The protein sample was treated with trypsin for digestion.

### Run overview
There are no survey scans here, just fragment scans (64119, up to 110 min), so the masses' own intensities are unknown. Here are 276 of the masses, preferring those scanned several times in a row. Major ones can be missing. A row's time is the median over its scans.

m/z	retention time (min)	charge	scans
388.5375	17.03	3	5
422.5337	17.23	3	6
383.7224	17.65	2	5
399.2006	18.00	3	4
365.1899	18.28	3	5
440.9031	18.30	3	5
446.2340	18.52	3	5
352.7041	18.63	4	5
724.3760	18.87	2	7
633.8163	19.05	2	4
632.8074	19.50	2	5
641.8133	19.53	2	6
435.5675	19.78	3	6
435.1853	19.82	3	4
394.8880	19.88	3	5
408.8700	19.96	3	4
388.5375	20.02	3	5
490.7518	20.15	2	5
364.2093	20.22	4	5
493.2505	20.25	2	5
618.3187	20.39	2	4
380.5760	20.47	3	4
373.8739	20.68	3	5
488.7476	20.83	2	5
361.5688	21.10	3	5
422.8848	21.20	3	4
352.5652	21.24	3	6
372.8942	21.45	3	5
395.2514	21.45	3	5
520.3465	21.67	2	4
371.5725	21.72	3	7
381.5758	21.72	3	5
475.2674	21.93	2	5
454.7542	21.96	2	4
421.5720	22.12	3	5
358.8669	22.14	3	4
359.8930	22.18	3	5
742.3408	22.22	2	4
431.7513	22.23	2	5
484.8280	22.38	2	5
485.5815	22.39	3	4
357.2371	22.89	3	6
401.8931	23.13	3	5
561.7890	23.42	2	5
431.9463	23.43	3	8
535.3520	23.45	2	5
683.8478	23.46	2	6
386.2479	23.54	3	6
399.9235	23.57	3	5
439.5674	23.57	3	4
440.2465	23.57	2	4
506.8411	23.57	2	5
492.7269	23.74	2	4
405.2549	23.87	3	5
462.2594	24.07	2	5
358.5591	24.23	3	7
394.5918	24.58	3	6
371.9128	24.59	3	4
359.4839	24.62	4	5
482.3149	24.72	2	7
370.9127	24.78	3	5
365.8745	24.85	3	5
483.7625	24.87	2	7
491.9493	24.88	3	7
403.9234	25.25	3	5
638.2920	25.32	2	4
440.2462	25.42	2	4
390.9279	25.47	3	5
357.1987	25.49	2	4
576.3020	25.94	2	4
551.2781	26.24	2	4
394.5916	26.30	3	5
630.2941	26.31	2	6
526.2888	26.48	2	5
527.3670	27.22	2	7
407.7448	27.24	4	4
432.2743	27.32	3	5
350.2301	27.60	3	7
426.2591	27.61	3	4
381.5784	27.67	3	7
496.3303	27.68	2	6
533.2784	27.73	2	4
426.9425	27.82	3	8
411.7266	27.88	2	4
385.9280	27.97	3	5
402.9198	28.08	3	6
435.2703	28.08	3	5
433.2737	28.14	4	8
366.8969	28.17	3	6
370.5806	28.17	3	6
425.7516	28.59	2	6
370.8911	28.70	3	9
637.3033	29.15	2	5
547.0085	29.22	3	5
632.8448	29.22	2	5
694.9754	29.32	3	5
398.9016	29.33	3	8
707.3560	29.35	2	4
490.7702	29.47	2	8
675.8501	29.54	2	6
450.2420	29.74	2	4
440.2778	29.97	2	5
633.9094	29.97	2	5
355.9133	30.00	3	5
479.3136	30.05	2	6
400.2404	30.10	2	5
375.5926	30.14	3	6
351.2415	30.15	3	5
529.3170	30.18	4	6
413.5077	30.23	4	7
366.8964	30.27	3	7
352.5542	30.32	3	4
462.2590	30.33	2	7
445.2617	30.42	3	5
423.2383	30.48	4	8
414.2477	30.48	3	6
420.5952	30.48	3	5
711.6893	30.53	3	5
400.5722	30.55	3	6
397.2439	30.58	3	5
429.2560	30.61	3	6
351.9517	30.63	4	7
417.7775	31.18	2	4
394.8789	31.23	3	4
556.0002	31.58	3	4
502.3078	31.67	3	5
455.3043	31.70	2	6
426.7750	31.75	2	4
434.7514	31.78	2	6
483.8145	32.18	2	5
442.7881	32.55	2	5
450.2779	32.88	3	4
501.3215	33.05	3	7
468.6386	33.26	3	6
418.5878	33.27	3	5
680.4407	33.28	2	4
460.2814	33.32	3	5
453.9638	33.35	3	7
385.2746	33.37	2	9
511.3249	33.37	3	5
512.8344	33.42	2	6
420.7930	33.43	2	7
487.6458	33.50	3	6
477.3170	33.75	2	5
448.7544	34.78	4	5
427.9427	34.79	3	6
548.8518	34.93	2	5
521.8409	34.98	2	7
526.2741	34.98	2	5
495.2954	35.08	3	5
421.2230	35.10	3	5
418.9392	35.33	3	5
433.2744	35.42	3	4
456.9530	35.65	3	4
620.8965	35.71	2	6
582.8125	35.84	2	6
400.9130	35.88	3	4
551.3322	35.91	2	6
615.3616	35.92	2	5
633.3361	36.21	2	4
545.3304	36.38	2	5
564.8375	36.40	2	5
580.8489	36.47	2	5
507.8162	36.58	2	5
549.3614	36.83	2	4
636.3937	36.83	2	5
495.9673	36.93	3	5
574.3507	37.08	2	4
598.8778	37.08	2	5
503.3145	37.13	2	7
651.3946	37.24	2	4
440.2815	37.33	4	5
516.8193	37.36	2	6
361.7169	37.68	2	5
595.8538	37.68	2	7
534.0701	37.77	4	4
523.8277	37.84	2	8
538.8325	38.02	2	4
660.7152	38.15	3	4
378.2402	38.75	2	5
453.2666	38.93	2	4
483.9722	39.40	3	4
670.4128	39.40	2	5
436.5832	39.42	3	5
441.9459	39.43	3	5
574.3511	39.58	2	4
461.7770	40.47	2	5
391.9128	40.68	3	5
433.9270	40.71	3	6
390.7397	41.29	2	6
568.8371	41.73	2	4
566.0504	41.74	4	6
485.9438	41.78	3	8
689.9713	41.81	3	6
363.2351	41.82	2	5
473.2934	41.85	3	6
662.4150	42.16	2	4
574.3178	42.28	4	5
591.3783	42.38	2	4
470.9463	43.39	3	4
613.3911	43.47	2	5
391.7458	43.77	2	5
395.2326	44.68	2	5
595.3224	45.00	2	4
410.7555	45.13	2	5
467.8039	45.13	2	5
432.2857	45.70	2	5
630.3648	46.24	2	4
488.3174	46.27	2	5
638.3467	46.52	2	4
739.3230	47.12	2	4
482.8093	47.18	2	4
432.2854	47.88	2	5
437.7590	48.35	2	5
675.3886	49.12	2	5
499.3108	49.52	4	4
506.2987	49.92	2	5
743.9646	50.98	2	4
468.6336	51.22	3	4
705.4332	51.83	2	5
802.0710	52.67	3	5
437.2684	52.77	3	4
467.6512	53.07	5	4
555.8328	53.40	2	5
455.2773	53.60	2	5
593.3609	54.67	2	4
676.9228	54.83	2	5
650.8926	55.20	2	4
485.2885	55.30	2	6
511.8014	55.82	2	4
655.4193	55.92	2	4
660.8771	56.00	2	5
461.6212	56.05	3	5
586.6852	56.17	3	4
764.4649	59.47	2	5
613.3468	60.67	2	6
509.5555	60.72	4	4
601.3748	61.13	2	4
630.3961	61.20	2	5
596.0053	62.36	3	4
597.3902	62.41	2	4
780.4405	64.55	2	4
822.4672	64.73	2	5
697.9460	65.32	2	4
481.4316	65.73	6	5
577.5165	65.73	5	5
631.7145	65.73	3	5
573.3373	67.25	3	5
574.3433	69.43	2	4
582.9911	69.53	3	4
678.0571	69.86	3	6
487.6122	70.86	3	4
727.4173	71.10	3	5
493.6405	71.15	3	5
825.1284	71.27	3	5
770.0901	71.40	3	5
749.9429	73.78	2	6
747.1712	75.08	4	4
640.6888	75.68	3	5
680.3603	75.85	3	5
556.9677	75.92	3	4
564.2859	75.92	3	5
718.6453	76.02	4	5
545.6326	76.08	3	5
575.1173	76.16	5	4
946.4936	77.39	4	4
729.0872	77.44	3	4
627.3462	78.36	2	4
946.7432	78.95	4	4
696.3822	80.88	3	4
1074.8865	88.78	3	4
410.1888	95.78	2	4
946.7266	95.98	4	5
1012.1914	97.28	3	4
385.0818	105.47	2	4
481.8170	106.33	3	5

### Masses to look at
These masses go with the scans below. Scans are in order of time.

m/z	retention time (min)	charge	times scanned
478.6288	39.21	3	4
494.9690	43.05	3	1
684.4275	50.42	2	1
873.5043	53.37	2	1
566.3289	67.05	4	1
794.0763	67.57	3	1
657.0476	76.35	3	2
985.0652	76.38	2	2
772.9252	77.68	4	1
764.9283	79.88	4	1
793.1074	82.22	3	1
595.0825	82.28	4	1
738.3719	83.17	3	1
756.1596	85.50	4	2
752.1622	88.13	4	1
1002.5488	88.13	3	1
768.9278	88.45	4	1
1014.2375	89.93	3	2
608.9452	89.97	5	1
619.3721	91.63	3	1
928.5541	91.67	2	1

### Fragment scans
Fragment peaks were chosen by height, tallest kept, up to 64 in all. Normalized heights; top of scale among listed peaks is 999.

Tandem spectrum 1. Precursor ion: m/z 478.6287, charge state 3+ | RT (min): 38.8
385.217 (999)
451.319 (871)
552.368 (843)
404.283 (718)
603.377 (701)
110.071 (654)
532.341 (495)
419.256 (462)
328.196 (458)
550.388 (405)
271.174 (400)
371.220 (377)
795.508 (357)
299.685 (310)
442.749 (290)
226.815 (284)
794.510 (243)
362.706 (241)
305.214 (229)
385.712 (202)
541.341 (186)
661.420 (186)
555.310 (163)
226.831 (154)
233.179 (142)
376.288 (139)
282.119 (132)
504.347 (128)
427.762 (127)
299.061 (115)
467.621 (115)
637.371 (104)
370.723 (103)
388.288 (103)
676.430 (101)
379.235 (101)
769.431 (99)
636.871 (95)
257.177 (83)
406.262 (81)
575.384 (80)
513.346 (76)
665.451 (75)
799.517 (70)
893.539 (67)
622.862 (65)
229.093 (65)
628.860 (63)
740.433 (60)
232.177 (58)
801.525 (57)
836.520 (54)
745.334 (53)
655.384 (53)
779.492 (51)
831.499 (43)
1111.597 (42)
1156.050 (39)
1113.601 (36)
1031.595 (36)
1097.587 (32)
Assignment: (tmtpro)-VHGGNITK(tmtpro), 99%
Peak labels: 385.217 = b5++ | 451.319 = y1 | 552.368 = y2 | 404.283 = b1 | 110.071 = imm. H | 328.196 = b4++ | 271.174 = b2++ | 299.685 = b3++ | 305.214 = tag ion | 541.341 = b2 | 376.288 = a1 | 637.371 = b4-H2O | 769.431 = b5 | 513.346 = a2 | 665.451 = y3 | 893.539 = y6 | 229.093 = internal GGN | 836.520 = y5 | 655.384 = b4 | 779.492 = y4

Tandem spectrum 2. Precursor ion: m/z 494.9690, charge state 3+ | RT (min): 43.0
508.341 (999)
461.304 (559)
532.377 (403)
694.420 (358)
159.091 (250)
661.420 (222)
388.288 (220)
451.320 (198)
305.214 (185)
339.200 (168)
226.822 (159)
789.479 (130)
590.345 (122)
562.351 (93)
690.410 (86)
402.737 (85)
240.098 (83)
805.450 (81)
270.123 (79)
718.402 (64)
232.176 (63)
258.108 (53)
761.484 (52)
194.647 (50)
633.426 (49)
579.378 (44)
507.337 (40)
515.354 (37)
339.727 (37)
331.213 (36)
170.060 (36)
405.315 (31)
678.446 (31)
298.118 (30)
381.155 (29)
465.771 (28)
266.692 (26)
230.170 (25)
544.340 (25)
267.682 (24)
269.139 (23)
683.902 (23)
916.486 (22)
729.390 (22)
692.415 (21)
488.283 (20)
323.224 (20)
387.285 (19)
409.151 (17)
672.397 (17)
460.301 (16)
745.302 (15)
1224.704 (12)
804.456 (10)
Assignment: VK(tmtpro)EQWGK(tmtpro), 99%
Peak labels: 508.341 = y2 | 532.377 = b2 | 694.420 = y3 | 159.091 = imm. W | 661.420 = b3 | 451.320 = y1 | 305.214 = tag ion | 339.200 = y3-NH3++ | 789.479 = b4 | 562.351 = internal K(tmtpro)E | 690.410 = internal K(tmtpro)EQ | 240.098 = internal EQ-H2O | 805.450 = y4-NH3 | 258.108 = internal EQ | 761.484 = a4 | 633.426 = a3 | 515.354 = b2-NH3 | 331.213 = b3++ | 266.692 = b2++ | 544.340 = internal K(tmtpro)E-H2O | 683.902 = y6-NH3++ | 692.415 = y6++ | 488.283 = b5++ | 672.397 = internal K(tmtpro)EQ-H2O

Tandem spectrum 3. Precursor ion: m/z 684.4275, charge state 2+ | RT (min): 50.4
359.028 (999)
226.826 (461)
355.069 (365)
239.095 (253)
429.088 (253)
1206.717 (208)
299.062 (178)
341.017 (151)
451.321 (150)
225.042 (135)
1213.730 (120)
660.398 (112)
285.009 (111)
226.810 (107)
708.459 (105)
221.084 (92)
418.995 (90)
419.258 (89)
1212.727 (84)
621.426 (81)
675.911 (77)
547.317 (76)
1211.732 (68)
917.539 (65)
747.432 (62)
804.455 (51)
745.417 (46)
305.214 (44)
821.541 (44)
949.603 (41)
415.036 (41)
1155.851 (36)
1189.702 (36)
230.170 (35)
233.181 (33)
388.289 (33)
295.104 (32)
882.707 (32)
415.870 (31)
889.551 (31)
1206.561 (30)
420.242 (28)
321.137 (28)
Assignment: (tmtpro)-NQISGIK(tmtpro), 99%
Peak labels: 451.321 = y1 | 660.398 = b3 | 708.459 = y4 | 419.258 = b1 | 621.426 = y3 | 675.911 = parent-NH3++ | 547.317 = b2 | 917.539 = b6 | 747.432 = b4 | 804.455 = b5 | 305.214 = tag ion | 821.541 = y5 | 949.603 = y6

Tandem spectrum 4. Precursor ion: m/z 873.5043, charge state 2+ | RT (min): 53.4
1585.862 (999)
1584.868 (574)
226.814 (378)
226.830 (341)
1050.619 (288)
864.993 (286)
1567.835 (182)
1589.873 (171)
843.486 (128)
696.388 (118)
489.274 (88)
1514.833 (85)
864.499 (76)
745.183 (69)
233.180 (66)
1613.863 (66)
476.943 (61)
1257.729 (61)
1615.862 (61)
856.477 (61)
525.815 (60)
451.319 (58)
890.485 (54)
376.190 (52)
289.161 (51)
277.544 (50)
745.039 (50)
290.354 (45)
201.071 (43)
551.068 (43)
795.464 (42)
Assignment: (tmtpro)-YIDK(tmtpro)ELSNR, 98%
Peak labels: 1050.619 = y6 | 864.993 = parent-NH3++ | 696.388 = b3 | 489.274 = y4 | 864.499 = parent-H2O++ | 1257.729 = b5 | 525.815 = y6++ | 376.190 = y3 | 289.161 = y2

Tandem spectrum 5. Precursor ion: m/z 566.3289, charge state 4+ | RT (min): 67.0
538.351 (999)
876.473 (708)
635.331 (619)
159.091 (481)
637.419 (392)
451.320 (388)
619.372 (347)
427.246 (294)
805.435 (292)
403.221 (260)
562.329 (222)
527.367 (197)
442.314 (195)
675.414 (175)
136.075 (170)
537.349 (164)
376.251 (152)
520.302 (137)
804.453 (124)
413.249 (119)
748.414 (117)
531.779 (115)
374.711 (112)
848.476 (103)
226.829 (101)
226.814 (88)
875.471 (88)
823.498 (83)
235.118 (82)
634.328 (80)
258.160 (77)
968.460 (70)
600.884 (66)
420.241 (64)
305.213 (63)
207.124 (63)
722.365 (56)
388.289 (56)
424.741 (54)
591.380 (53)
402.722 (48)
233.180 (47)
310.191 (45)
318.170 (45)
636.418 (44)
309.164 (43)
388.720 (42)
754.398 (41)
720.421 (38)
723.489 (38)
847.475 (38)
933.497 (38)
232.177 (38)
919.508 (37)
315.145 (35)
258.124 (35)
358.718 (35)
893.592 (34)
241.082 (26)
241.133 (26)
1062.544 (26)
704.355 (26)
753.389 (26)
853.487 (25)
Assignment: (tmtpro)-AWLEEEM(ox)GIK(tmtpro)K(tmtpro), 99%
Peak labels: 159.091 = imm. W | 451.320 = y1 | 562.329 = b2 | 527.367 = y4++ | 442.314 = y2++ | 675.414 = b3 | 376.251 = b1 | 804.453 = b4 | 600.884 = y5++ | 305.213 = tag ion | 933.497 = b5 | 1062.544 = b6
Likely co-fragmented peptide: (tmtpro)-DSQIGAWVSK(tmtpro) (3+, m/z 566.99): 538.351 = y2 | 635.331 = b3 | 637.419 = y3 | 748.414 = b4 | 805.435 = b5 | 823.498 = y4 | 876.473 = b6

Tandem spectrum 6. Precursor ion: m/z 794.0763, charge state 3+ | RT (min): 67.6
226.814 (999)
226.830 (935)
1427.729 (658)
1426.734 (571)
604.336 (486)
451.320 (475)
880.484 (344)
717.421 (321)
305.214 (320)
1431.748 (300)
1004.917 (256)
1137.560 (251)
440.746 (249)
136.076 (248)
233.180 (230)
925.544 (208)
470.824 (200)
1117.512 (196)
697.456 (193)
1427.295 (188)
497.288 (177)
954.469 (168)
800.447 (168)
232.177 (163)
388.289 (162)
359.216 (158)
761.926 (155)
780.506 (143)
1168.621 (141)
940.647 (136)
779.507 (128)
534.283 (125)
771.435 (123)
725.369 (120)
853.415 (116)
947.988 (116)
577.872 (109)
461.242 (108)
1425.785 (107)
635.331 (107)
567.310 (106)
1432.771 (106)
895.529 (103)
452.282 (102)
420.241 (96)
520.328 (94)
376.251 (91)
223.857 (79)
Assignment: (tmtpro)-ANNIYLAAQYTQTYNATR, 99%
Peak labels: 604.336 = b3 | 880.484 = b5 | 717.421 = b4 | 305.214 = tag ion | 136.076 = imm. Y | 954.469 = y8 | 853.415 = y7 | 461.242 = y4 | 376.251 = b1

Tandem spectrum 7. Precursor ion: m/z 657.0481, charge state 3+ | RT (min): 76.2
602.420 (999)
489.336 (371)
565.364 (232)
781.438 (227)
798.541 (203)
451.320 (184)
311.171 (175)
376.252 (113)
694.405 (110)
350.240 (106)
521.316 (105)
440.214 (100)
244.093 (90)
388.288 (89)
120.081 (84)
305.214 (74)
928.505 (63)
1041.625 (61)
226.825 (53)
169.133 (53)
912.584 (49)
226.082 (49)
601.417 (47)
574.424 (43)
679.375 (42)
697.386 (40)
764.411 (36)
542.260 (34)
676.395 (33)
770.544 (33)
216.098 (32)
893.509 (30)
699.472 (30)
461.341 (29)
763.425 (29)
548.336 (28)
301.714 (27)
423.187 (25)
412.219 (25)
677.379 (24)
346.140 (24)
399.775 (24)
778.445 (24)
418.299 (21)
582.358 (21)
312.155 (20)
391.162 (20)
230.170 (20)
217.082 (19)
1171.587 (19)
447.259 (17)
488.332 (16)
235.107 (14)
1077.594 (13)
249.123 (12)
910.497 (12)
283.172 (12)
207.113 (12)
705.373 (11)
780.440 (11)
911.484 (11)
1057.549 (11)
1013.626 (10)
Assignment: (tmtpro)-AILPVNEFSENK(tmtpro), 99%
Peak labels: 602.420 = b3 | 489.336 = b2 | 565.364 = y2 | 781.438 = y4 | 798.541 = b5 | 451.320 = y1 | 311.171 = internal PVN | 376.252 = b1 | 694.405 = y3 | 440.214 = internal PVNE | 244.093 = internal NE | 120.081 = imm. F | 305.214 = tag ion | 928.505 = y5 | 1041.625 = b7 | 912.584 = b6 | 226.082 = internal NE-H2O | 574.424 = a3 | 764.411 = y4-NH3 | 676.395 = y3-H2O | 770.544 = a5 | 216.098 = internal NE-CO | 699.472 = b4 | 461.341 = a2 | 763.425 = y4-H2O | 548.336 = y2-NH3 | 677.379 = y3-NH3 | 391.162 = internal NEF | 217.082 = internal SE | 1171.587 = y7 | 235.107 = internal FS | 910.497 = y5-H2O | 207.113 = internal FS-CO | 911.484 = y5-NH3 | 1057.549 = y6 | 1013.626 = a7
Likely co-fragmented peptide: (tmtpro)-IM(ox)NVLGEPVDMK(tmtpro) (3+, m/z 657.37): 582.358 = y2 | 679.375 = b3 | 697.386 = y3 | 778.445 = b4 | 893.509 = y5 | 1077.594 = b7

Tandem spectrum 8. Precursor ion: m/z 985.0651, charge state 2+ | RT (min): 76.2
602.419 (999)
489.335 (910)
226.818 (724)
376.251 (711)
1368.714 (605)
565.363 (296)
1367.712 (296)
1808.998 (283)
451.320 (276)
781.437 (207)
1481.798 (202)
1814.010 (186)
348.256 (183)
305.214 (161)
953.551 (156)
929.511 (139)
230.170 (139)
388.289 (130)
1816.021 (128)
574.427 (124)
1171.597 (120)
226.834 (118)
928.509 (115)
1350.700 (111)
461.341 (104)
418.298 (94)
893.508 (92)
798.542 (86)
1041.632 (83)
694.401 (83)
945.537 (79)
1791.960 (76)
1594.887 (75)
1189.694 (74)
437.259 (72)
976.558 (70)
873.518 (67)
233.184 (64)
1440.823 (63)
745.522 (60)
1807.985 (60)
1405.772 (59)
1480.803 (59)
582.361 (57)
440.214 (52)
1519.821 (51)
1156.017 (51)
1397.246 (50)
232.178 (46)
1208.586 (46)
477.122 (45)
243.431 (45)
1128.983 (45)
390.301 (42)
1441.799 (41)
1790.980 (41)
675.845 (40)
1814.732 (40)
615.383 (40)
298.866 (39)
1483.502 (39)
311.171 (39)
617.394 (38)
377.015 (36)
Same neutral mass as scan 7, in a different charge state and at about the same time. The peaks in common include scan 7's b5, b7, y1, y2, y3, y4, y5 and y7.
Assignment: (tmtpro)-AILPVNEFSENK(tmtpro), 99%
Peak labels: 602.419 = b3 | 489.335 = b2 | 376.251 = b1 | 565.363 = y2 | 1367.712 = y9 | 451.320 = y1 | 781.437 = y4 | 348.256 = a1 | 305.214 = tag ion | 574.427 = a3 | 1171.597 = y7 | 928.509 = y5 | 461.341 = a2 | 798.542 = b5 | 1041.632 = b7 | 694.401 = y3 | 976.558 = parent-NH3++ | 1480.803 = y10 | 440.214 = internal PVNE | 675.845 = y9-NH3++ | 311.171 = internal PVN

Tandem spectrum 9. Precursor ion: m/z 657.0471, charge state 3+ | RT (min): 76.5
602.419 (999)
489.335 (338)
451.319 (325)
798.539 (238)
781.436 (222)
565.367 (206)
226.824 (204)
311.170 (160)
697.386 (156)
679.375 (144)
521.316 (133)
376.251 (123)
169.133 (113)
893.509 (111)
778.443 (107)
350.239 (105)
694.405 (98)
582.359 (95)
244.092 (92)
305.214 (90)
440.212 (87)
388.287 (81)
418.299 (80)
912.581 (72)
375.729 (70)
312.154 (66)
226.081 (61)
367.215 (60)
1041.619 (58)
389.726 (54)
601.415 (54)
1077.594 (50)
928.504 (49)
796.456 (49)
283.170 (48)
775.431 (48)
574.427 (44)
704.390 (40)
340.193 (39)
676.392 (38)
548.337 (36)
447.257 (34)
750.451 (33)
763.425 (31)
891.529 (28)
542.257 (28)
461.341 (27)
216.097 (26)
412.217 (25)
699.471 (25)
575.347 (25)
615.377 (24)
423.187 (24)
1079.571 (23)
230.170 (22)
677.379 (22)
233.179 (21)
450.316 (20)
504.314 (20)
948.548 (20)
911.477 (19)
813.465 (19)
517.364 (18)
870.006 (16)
Same precursor as scan 7 and at about the same time. The peaks in common include scan 7's b5, b6, b7, y1, y2, y3, y4 and y5.
Assignment: (tmtpro)-AILPVNEFSENK(tmtpro), 99%
Peak labels: 602.419 = b3 | 489.335 = b2 | 451.319 = y1 | 798.539 = b5 | 781.436 = y4 | 565.367 = y2 | 311.170 = internal PVN | 376.251 = b1 | 694.405 = y3 | 244.092 = internal NE | 305.214 = tag ion | 440.212 = internal PVNE | 912.581 = b6 | 226.081 = internal NE-H2O | 1041.619 = b7 | 928.504 = y5 | 574.427 = a3 | 676.392 = y3-H2O | 548.337 = y2-NH3 | 763.425 = y4-H2O | 461.341 = a2 | 216.097 = internal NE-CO | 699.471 = b4 | 677.379 = y3-NH3 | 911.477 = y5-NH3
Likely co-fragmented peptide: (tmtpro)-IM(ox)NVLGEPVDMK(tmtpro) (3+, m/z 657.37): 582.359 = y2 | 679.375 = b3 | 697.386 = y3 | 778.443 = b4 | 796.456 = y4 | 891.529 = b5 | 893.509 = y5 | 948.548 = b6 | 1077.594 = b7 | 1079.571 = y7

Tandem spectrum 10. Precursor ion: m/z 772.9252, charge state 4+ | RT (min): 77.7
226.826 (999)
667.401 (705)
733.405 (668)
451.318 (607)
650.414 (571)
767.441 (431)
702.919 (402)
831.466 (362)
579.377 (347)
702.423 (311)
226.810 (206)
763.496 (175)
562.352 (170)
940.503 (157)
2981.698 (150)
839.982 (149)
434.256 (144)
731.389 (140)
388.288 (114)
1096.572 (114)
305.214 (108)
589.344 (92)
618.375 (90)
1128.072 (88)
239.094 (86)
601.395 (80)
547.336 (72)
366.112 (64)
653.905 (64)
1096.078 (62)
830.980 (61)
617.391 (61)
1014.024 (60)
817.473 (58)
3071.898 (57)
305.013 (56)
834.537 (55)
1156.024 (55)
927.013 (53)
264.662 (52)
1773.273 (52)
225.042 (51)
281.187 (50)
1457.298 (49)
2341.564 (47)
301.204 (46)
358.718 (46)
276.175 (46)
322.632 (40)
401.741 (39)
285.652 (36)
Assignment: (tmtpro)-EIADPAK(tmtpro)AEQW(diox)M(ox)LDALAQK(tmtpro), 65% / (tmtpro)-EIADPAK(tmtpro)AEQW(diox)M(ox)IDALAQK(tmtpro), 25%
I/L variants: identical fragment masses.
Peak labels under the best match: 667.401 = b7++ | 733.405 = b4 | 451.318 = y1 | 650.414 = y3 | 767.441 = b9++ | 702.919 = b8++ | 831.466 = b10++ | 579.377 = y2 | 763.496 = y4 | 562.352 = y2-NH3 | 940.503 = b11++ | 434.256 = b1 | 305.214 = tag ion | 618.375 = b3 | 1128.072 = b14++ | 601.395 = internal PAK(tmtpro) | 547.336 = b2 | 366.112 = internal W(diox)M(ox) | 1014.024 = b12++ | 834.537 = y5

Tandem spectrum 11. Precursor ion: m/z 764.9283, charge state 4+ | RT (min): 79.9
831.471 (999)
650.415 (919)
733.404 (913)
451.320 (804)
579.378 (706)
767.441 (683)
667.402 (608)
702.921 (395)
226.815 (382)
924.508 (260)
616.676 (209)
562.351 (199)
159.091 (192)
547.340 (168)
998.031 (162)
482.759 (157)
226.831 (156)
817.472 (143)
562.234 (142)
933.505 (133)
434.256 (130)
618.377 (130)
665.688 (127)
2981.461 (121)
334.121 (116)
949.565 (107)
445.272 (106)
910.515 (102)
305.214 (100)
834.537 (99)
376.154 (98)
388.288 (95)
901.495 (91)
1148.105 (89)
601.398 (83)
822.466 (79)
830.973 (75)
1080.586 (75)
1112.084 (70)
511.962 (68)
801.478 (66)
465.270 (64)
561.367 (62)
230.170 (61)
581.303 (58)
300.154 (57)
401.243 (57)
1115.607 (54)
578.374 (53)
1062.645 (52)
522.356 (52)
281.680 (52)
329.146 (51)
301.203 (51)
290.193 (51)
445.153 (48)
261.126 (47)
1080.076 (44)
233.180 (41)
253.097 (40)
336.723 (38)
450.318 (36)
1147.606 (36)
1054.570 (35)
Assignment: (tmtpro)-EIADPAK(tmtpro)AEQWM(ox)LDALAQK(tmtpro), 65% / (tmtpro)-EIADPAK(tmtpro)AEQWM(ox)IDALAQK(tmtpro), 35%
I/L variants: identical fragment masses.
Peak labels under the best match: 831.471 = b10++ | 650.415 = y3 | 733.404 = b4 | 451.320 = y1 | 579.378 = y2 | 767.441 = b9++ | 667.402 = b7++ | 702.921 = b8++ | 924.508 = b11++ | 562.351 = y2-NH3 | 159.091 = imm. W | 547.340 = b2 | 998.031 = b12++ | 562.234 = internal WM(ox)LD | 434.256 = b1 | 618.377 = b3 | 334.121 = internal WM(ox) | 949.565 = y6 | 305.214 = tag ion | 834.537 = y5 | 376.154 = internal M(ox)LD | 901.495 = b6 | 1148.105 = b15++ isotope | 601.398 = internal PAK(tmtpro) | 822.466 = b10-H2O++ | 1112.084 = b14++ | 801.478 = internal PAK(tmtpro)AE | 561.367 = y2-H2O | 300.154 = internal IAD | 1062.645 = y7 | 281.680 = y2-NH3++ | 329.146 = internal AEQ | 290.193 = y2++ | 261.126 = internal M(ox)L | 1147.606 = b15++ | 1054.570 = b13++

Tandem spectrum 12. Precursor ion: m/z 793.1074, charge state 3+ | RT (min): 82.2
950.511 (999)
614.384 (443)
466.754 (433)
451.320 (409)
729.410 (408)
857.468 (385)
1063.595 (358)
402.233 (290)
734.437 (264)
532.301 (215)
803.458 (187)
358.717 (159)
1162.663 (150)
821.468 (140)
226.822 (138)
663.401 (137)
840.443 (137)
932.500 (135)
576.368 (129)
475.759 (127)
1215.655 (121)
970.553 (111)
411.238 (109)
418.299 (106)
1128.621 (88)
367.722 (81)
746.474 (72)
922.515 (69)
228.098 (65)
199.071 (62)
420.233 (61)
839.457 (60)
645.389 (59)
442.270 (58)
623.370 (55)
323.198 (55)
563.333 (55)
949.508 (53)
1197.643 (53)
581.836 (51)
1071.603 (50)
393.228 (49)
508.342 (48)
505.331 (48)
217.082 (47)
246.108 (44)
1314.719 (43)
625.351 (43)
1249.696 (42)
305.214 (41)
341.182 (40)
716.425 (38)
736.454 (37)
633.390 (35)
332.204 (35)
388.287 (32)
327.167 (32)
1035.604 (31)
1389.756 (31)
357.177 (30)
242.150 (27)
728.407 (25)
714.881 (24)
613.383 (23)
Assignment: (tmtpro)-ISASASEIVSGTLQDYK(tmtpro), 99%
Peak labels: 950.511 = b7 | 614.384 = y2 | 451.320 = y1 | 729.410 = y3 | 857.468 = y4 | 1063.595 = b8 | 734.437 = b5 | 803.458 = b6-H2O | 1162.663 = b9 | 821.468 = b6 | 663.401 = b4 | 840.443 = y4-NH3 | 932.500 = b7-H2O | 576.368 = b3 | 1215.655 = y8 | 970.553 = y5 | 418.299 = b1 | 1128.621 = y7 | 922.515 = a7 | 228.098 = internal SAS-H2O | 199.071 = internal SE-H2O | 420.233 = y4-H2O++ | 839.457 = y4-H2O | 645.389 = b4-H2O | 1197.643 = y8-H2O | 1071.603 = y6 | 505.331 = b2 | 217.082 = internal SE | 246.108 = internal SAS | 1314.719 = y9 | 1249.696 = b10 | 305.214 = tag ion | 716.425 = b5-H2O | 1035.604 = a8 | 1389.756 = b12-H2O | 357.177 = internal LQD | 242.150 = internal LQ

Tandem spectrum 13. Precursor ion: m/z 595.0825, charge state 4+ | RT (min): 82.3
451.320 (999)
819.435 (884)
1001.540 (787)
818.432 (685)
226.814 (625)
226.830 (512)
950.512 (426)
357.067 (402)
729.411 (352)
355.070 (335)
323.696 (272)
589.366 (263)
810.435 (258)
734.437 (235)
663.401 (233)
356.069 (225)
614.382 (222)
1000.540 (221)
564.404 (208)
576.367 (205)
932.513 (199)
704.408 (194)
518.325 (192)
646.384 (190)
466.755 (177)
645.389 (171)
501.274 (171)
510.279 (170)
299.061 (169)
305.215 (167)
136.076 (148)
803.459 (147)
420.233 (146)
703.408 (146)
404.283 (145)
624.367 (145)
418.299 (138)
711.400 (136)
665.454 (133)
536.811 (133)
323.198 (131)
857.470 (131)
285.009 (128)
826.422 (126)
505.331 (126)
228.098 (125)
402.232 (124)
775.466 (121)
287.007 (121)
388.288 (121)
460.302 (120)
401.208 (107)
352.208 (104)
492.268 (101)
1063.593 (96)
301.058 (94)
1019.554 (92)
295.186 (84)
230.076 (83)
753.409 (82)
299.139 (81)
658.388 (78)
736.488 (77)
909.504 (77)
The same neutral mass as scan 12, at another charge and at about the same time. The peaks in common include that scan's b4, b5, b7, b8, y1, y2, y3 and y4.
Assignment: (tmtpro)-ISASASEIVSGTLQDYK(tmtpro), 99%
Peak labels: 451.320 = y1 | 950.512 = b7 | 729.411 = y3 | 734.437 = b5 | 663.401 = b4 | 614.382 = y2 | 576.367 = b3 | 645.389 = b4-H2O | 305.215 = tag ion | 136.076 = imm. Y | 803.459 = b6-H2O | 420.233 = y4-H2O++ | 418.299 = b1 | 711.400 = y3-H2O | 857.470 = y4 | 505.331 = b2 | 1063.593 = b8

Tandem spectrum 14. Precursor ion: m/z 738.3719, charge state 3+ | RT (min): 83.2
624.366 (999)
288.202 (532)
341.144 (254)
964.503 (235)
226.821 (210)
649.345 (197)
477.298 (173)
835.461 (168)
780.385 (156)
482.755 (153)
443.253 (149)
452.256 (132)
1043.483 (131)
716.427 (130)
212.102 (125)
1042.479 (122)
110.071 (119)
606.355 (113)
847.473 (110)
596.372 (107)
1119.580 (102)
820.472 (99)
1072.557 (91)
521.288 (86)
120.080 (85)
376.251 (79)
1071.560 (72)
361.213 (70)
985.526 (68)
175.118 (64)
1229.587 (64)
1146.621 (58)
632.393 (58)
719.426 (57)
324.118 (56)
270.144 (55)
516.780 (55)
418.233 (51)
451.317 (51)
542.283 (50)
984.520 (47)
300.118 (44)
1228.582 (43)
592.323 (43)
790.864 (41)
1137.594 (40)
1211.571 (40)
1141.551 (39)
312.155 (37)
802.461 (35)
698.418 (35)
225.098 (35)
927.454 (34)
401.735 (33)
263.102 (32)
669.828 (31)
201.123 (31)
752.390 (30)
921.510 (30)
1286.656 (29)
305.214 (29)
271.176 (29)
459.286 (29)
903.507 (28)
Assignment: (tmtpro)-TDAGMFDVSHMTIVDLR with an M+1 precursor, 99%
Peak labels: 288.202 = y2 | 649.345 = b4 | 780.385 = b5 | 1043.483 = b7 isotope | 716.427 = y6 | 1042.479 = b7 | 110.071 = imm. H | 847.473 = y7 | 1072.557 = y9 isotope | 521.288 = b2 | 120.080 = imm. F | 1071.560 = y9 | 985.526 = y8 isotope | 175.118 = y1 | 1229.587 = b9 isotope | 984.520 = y8 | 1228.582 = b9 | 592.323 = b3 | 1141.551 = b8 | 698.418 = y6-H2O | 927.454 = b6 | 752.390 = a5 | 305.214 = tag ion | 271.176 = y2-NH3

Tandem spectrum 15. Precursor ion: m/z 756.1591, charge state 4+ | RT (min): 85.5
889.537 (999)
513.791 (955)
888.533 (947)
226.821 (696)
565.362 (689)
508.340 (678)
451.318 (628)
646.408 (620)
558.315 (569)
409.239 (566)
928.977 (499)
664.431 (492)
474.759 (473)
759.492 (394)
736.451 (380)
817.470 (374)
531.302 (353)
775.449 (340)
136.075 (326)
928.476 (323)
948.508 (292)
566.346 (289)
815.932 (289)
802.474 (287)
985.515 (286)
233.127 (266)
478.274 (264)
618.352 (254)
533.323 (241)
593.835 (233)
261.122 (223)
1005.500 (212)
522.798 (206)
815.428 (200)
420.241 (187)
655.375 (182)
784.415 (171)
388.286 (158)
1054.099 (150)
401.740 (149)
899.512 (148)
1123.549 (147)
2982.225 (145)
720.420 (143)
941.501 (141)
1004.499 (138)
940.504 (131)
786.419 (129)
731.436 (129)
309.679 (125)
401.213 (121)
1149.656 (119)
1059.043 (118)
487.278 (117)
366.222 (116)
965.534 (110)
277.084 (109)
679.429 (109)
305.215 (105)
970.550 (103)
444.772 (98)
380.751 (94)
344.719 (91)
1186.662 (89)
Assignment: (tmtpro)-NQALAYLADLHDPEIM(ox)EIVNK(tmtpro), 99%
Peak labels: 889.537 = y5-NH3 | 565.362 = y2 | 451.318 = y1 | 928.977 = b14++ isotope | 664.431 = y3 | 136.075 = imm. Y | 928.476 = b14++ | 948.508 = b6-NH3 | 815.932 = b12++ isotope | 802.474 = b5 | 618.352 = b3 | 815.428 = b12++ | 731.436 = b4 | 1149.656 = b8 | 965.534 = b6 | 305.215 = tag ion | 444.772 = y5-H2O++ | 380.751 = y4-NH3++

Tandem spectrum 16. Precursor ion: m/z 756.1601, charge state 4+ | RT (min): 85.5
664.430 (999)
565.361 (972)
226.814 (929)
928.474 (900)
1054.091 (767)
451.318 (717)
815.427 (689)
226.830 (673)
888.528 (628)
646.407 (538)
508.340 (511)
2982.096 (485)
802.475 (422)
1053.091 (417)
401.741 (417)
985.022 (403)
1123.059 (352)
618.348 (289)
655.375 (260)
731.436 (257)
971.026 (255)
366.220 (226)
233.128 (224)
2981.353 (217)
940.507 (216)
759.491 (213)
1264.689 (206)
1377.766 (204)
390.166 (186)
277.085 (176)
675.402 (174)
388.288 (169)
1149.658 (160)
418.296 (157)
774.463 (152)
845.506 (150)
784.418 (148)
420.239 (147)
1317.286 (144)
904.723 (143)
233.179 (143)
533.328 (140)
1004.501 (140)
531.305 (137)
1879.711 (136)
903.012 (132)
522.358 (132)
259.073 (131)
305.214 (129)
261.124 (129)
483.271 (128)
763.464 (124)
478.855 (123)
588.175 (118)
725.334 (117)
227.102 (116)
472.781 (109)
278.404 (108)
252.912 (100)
The same precursor as scan 15 and at about the same time. Shared peaks include that scan's b4, b5, b8, b12++, b14++, y1, y2 and y3.
Assignment: (tmtpro)-NQALAYLADLHDPEIM(ox)EIVNK(tmtpro), 99%
Peak labels: 664.430 = y3 | 565.361 = y2 | 928.474 = b14++ | 451.318 = y1 | 815.427 = b12++ | 802.475 = b5 | 985.022 = b15++ | 1123.059 = b17++ | 618.348 = b3 | 731.436 = b4 | 1264.689 = b9 | 1377.766 = b10 | 390.166 = internal EIM(ox) | 1149.658 = b8 | 305.214 = tag ion

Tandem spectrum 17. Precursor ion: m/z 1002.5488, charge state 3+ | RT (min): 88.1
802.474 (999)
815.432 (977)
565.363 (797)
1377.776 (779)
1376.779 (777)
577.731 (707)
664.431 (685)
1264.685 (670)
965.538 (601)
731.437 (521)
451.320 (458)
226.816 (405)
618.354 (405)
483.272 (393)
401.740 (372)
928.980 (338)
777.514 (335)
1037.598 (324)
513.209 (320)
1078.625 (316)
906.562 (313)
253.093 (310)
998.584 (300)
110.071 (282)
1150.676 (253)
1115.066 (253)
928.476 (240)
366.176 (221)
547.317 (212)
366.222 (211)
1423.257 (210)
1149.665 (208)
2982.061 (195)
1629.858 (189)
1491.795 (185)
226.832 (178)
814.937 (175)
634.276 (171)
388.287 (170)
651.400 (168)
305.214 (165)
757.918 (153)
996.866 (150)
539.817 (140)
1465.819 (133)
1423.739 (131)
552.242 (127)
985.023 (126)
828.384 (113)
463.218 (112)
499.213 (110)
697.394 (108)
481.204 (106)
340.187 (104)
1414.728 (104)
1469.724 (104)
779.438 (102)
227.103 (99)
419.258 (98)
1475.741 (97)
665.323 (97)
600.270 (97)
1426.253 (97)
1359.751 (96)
Compared with scan 15, the neutral mass is about 15.98 Da lighter. The peaks in common include scan 15's b5, b6, b8, b12++, b14++, y1, y2 and y3.
Assignment: (tmtpro)-NQALAYLADLHDPEIMEIVNK(tmtpro), 99%
Peak labels: 802.474 = b5 | 815.432 = b12++ | 565.363 = y2 | 1377.776 = b10 | 1376.779 = y9 | 664.431 = y3 | 1264.685 = b9 | 965.538 = b6 | 731.437 = b4 | 451.320 = y1 | 618.354 = b3 | 928.980 = b14++ isotope | 777.514 = y4 | 1037.598 = y6 | 1078.625 = b7 | 906.562 = y5 | 253.093 = internal HD | 110.071 = imm. H | 1150.676 = y7 | 1115.066 = b17++ | 928.476 = b14++ | 366.176 = internal DLH | 547.317 = b2 | 1149.665 = b8 | 1629.858 = b12 | 1491.795 = y10 | 814.937 = y11++ | 305.214 = tag ion | 757.918 = b11++ | 996.866 = parent-NH3+++ | 985.023 = b15++ | 463.218 = internal YLAD | 481.204 = internal DLHD | 340.187 = internal PEI | 227.103 = internal PE | 419.258 = b1 | 600.270 = internal PEIME | 1359.751 = b10-H2O

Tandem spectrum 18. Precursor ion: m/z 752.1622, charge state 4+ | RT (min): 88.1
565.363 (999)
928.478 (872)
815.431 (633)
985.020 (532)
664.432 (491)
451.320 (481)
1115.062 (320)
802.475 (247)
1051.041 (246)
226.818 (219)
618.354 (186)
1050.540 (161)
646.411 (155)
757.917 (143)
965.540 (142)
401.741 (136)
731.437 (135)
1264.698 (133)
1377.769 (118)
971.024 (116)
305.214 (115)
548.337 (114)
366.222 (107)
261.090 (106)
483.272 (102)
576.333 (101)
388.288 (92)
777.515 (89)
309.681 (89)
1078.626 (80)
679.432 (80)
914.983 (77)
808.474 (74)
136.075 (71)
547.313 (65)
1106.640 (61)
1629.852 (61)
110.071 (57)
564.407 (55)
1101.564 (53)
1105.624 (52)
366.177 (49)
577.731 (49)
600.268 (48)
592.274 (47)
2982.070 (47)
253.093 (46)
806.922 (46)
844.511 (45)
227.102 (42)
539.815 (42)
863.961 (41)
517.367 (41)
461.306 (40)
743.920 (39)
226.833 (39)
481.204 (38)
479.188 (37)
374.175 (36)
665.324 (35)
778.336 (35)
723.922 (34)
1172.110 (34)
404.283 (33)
The same neutral mass as scan 17, at another charge and at about the same time. The peaks in common include that scan's b12++, b14++, b15++, b17++, y1, y2, y3 and y4.
Assignment: (tmtpro)-NQALAYLADLHDPEIMEIVNK(tmtpro), 99%
Peak labels: 565.363 = y2 | 928.478 = b14++ | 815.431 = b12++ | 985.020 = b15++ | 664.432 = y3 | 451.320 = y1 | 1115.062 = b17++ | 802.475 = b5 | 1051.041 = b16++ isotope | 618.354 = b3 | 1050.540 = b16++ | 757.917 = b11++ | 965.540 = b6 | 731.437 = b4 | 1377.769 = b10 | 305.214 = tag ion | 548.337 = y2-NH3 | 261.090 = internal ME | 777.515 = y4 | 1078.626 = b7 | 136.075 = imm. Y | 547.313 = b2 | 1629.852 = b12 | 110.071 = imm. H | 366.177 = internal DLH | 600.268 = internal PEIME | 253.093 = internal HD | 806.922 = b12-NH3++ | 227.102 = internal PE | 863.961 = b13++ | 481.204 = internal DLHD | 479.188 = internal HDPE | 374.175 = internal EIM
Likely co-fragmented peptide: (tmtpro)-VLEPTFGGINLEDIK(tmtpro) (3+, m/z 751.77): 517.367 = b2 | 564.407 = y2 | 646.411 = b3 | 679.432 = y3 | 808.474 = y4 | 844.511 = b5 | 1105.624 = b8

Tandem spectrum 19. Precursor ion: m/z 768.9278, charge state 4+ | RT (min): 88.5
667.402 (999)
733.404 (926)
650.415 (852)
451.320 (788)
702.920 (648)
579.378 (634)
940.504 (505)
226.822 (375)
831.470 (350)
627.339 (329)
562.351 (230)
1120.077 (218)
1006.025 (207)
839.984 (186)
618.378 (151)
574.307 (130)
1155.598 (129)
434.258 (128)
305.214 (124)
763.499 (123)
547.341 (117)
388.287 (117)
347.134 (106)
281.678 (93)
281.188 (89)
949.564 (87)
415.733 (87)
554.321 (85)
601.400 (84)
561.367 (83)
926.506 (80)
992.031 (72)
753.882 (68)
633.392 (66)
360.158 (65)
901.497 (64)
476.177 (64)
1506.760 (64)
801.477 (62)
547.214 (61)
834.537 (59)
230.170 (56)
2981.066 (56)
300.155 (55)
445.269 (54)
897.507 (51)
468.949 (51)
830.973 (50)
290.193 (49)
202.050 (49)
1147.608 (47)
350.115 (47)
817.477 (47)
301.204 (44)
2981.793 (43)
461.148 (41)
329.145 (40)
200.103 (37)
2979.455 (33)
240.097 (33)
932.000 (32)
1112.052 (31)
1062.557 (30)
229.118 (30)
Assignment: (tmtpro)-EIADPAK(tmtpro)AEQW(diox)MLDALAQK(tmtpro), 65% / (tmtpro)-EIADPAK(tmtpro)AEQW(diox)MIDALAQK(tmtpro), 25%
I/L variants: identical fragment masses.
Peak labels under the best match: 667.402 = b7++ | 733.404 = b4 | 650.415 = y3 | 451.320 = y1 | 702.920 = b8++ | 579.378 = y2 | 940.504 = b11++ | 831.470 = b10++ | 562.351 = y2-NH3 | 1120.077 = b14++ | 1006.025 = b12++ | 618.378 = b3 | 1155.598 = b15++ | 434.258 = b1 | 305.214 = tag ion | 763.499 = y4 | 547.341 = b2 | 347.134 = internal QW(diox) | 281.678 = y2-NH3++ | 949.564 = y6 | 601.400 = internal PAK(tmtpro) | 561.367 = y2-H2O | 633.392 = y3-NH3 | 360.158 = internal MLD | 901.497 = b6 | 476.177 = internal EQW(diox) | 801.477 = internal PAK(tmtpro)AE | 547.214 = internal AEQW(diox) | 834.537 = y5 | 300.155 = internal IAD | 290.193 = y2++ | 350.115 = internal W(diox)M | 329.145 = internal AEQ | 200.103 = internal AQ | 932.000 = b11-NH3++ | 1062.557 = b13++ | 229.118 = internal LD

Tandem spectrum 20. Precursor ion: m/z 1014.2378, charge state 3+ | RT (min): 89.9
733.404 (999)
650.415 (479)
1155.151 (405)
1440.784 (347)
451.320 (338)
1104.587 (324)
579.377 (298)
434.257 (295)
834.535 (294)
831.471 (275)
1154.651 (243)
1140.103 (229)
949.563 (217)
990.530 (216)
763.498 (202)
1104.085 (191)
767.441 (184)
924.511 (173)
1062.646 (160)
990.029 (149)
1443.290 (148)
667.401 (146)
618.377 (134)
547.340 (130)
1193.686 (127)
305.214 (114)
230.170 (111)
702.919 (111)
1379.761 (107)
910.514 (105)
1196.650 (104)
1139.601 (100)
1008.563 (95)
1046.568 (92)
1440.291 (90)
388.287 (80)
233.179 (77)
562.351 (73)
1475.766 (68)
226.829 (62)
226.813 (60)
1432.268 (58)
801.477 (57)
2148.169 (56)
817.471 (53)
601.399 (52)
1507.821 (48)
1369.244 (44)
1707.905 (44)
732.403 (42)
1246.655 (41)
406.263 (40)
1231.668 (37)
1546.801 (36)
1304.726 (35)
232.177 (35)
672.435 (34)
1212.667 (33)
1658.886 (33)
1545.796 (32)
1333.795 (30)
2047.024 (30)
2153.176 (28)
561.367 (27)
Assignment: (tmtpro)-EIADPAK(tmtpro)AEQWMLDALAQK(tmtpro), 65% / (tmtpro)-EIADPAK(tmtpro)AEQWMIDALAQK(tmtpro), 35%
I/L variants: identical fragment masses.
Peak labels under the best match: 733.404 = b4 | 650.415 = y3 | 1155.151 = y15++ isotope | 451.320 = y1 | 1104.587 = b14++ isotope | 579.377 = y2 | 434.257 = b1 | 834.535 = y5 | 831.471 = b10++ | 1154.651 = y15++ | 1140.103 = b15++ isotope | 949.563 = y6 | 990.530 = b12++ isotope | 763.498 = y4 | 1104.085 = b14++ | 767.441 = b9++ | 924.511 = b11++ | 1062.646 = y7 | 990.029 = b12++ | 667.401 = b7++ | 618.377 = b3 | 547.340 = b2 | 1193.686 = y8 | 305.214 = tag ion | 702.919 = b8++ | 1379.761 = y9 | 1139.601 = b15++ | 1008.563 = parent-NH3+++ | 1046.568 = b13++ | 562.351 = y2-NH3 | 801.477 = internal PAK(tmtpro)AE | 601.399 = internal PAK(tmtpro) | 1507.821 = y10 | 1707.905 = y12 | 406.263 = a1 | 1231.668 = b17++ | 672.435 = internal PAK(tmtpro)A | 1333.795 = b7 | 561.367 = y2-H2O

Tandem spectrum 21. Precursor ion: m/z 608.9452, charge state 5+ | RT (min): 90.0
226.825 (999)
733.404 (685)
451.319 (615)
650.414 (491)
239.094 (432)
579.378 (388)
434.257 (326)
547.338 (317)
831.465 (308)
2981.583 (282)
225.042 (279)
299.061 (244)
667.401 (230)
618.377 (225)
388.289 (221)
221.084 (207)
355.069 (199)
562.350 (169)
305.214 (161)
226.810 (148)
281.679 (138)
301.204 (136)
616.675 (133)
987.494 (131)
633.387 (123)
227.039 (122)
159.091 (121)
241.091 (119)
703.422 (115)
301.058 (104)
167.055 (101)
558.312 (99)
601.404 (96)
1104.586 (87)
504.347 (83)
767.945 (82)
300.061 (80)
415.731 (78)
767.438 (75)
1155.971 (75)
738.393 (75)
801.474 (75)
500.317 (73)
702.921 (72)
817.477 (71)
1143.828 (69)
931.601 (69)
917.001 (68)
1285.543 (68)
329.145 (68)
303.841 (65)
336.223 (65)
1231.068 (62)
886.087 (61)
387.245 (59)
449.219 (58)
Assignment: (tmtpro)-EIADPAK(tmtpro)AEQWMLDALAQK(tmtpro), 65% / (tmtpro)-EIADPAK(tmtpro)AEQWMIDALAQK(tmtpro), 35%
I/L variants: identical fragment masses.
Peak labels under the best match: 733.404 = b4 | 451.319 = y1 | 650.414 = y3 | 579.378 = y2 | 434.257 = b1 | 547.338 = b2 | 831.465 = b10++ | 667.401 = b7++ | 618.377 = b3 | 562.350 = y2-NH3 | 305.214 = tag ion | 281.679 = y2-NH3++ | 633.387 = y3-NH3 | 159.091 = imm. W | 703.422 = b8++ isotope | 504.347 = internal AK(tmtpro) | 767.945 = b9++ isotope | 767.438 = b9++ | 801.474 = internal PAK(tmtpro)AE | 702.921 = b8++ | 329.145 = internal AEQ

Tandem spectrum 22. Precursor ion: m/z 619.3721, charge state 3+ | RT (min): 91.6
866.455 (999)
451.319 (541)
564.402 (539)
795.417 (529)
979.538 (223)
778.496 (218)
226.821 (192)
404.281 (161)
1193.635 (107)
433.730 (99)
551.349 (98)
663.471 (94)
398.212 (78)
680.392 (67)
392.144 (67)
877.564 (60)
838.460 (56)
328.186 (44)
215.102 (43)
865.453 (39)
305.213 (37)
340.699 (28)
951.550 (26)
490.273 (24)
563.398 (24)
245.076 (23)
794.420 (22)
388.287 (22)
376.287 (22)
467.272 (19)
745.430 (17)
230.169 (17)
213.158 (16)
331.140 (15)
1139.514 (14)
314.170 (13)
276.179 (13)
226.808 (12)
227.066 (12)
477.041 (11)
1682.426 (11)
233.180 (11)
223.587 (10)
Assignment: (tmtpro)-VFEDAIVDVLK(tmtpro), 99%
Peak labels: 866.455 = b5 | 451.319 = y1 | 564.402 = y2 | 795.417 = b4 | 979.538 = b6 | 778.496 = y4 | 404.281 = b1 | 1193.635 = b8 | 551.349 = b2 | 663.471 = y3 | 680.392 = b3 | 392.144 = internal FED | 877.564 = y5 | 838.460 = a5 | 328.186 = internal IVD | 215.102 = internal VD | 305.213 = tag ion | 951.550 = a6 | 245.076 = internal ED | 376.287 = a1 | 213.158 = internal IV | 314.170 = internal VDV | 227.066 = internal ED-H2O

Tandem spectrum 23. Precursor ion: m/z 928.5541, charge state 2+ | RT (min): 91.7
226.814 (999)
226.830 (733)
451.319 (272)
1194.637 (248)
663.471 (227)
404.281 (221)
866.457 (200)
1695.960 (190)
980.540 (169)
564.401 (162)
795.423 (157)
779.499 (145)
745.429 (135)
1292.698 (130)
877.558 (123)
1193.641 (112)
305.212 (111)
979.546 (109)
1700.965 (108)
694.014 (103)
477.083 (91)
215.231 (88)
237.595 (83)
The same neutral mass as scan 22, at another charge and at about the same time. Recurring here: scan 22's b4, b5, b6, b8, y1, y2, y3 and y5.
Assignment: (tmtpro)-VFEDAIVDVLK(tmtpro), 99%
Peak labels: 451.319 = y1 | 663.471 = y3 | 404.281 = b1 | 866.457 = b5 | 564.401 = y2 | 795.423 = b4 | 1292.698 = b9 | 877.558 = y5 | 1193.641 = b8 | 305.212 = tag ion | 979.546 = b6

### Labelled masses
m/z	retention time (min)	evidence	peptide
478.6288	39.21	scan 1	(tmtpro)-VHGGNITK(tmtpro)
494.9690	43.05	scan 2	VK(tmtpro)EQWGK(tmtpro)
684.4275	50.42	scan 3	(tmtpro)-NQISGIK(tmtpro)
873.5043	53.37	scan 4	(tmtpro)-YIDK(tmtpro)ELSNR
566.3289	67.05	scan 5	(tmtpro)-AWLEEEM(ox)GIK(tmtpro)K(tmtpro)
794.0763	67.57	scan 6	(tmtpro)-ANNIYLAAQYTQTYNATR
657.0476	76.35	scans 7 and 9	(tmtpro)-AILPVNEFSENK(tmtpro)
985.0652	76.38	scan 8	(tmtpro)-AILPVNEFSENK(tmtpro)
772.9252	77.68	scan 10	(tmtpro)-EIADPAK(tmtpro)AEQW(diox)M(ox)LDALAQK(tmtpro) (I or L uncertain)
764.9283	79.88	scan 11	(tmtpro)-EIADPAK(tmtpro)AEQWM(ox)LDALAQK(tmtpro) (I or L uncertain)
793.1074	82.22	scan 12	(tmtpro)-ISASASEIVSGTLQDYK(tmtpro)
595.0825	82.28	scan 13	(tmtpro)-ISASASEIVSGTLQDYK(tmtpro)
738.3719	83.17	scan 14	(tmtpro)-TDAGMFDVSHMTIVDLR with an M+1 precursor
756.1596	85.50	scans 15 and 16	(tmtpro)-NQALAYLADLHDPEIM(ox)EIVNK(tmtpro)
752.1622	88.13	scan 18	(tmtpro)-NQALAYLADLHDPEIMEIVNK(tmtpro)
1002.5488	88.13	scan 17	(tmtpro)-NQALAYLADLHDPEIMEIVNK(tmtpro)
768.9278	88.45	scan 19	(tmtpro)-EIADPAK(tmtpro)AEQW(diox)MLDALAQK(tmtpro) (I or L uncertain)
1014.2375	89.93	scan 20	(tmtpro)-EIADPAK(tmtpro)AEQWMLDALAQK(tmtpro) (I or L uncertain)
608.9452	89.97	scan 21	(tmtpro)-EIADPAK(tmtpro)AEQWMLDALAQK(tmtpro) (I or L uncertain)
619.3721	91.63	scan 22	(tmtpro)-VFEDAIVDVLK(tmtpro)
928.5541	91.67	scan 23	(tmtpro)-VFEDAIVDVLK(tmtpro)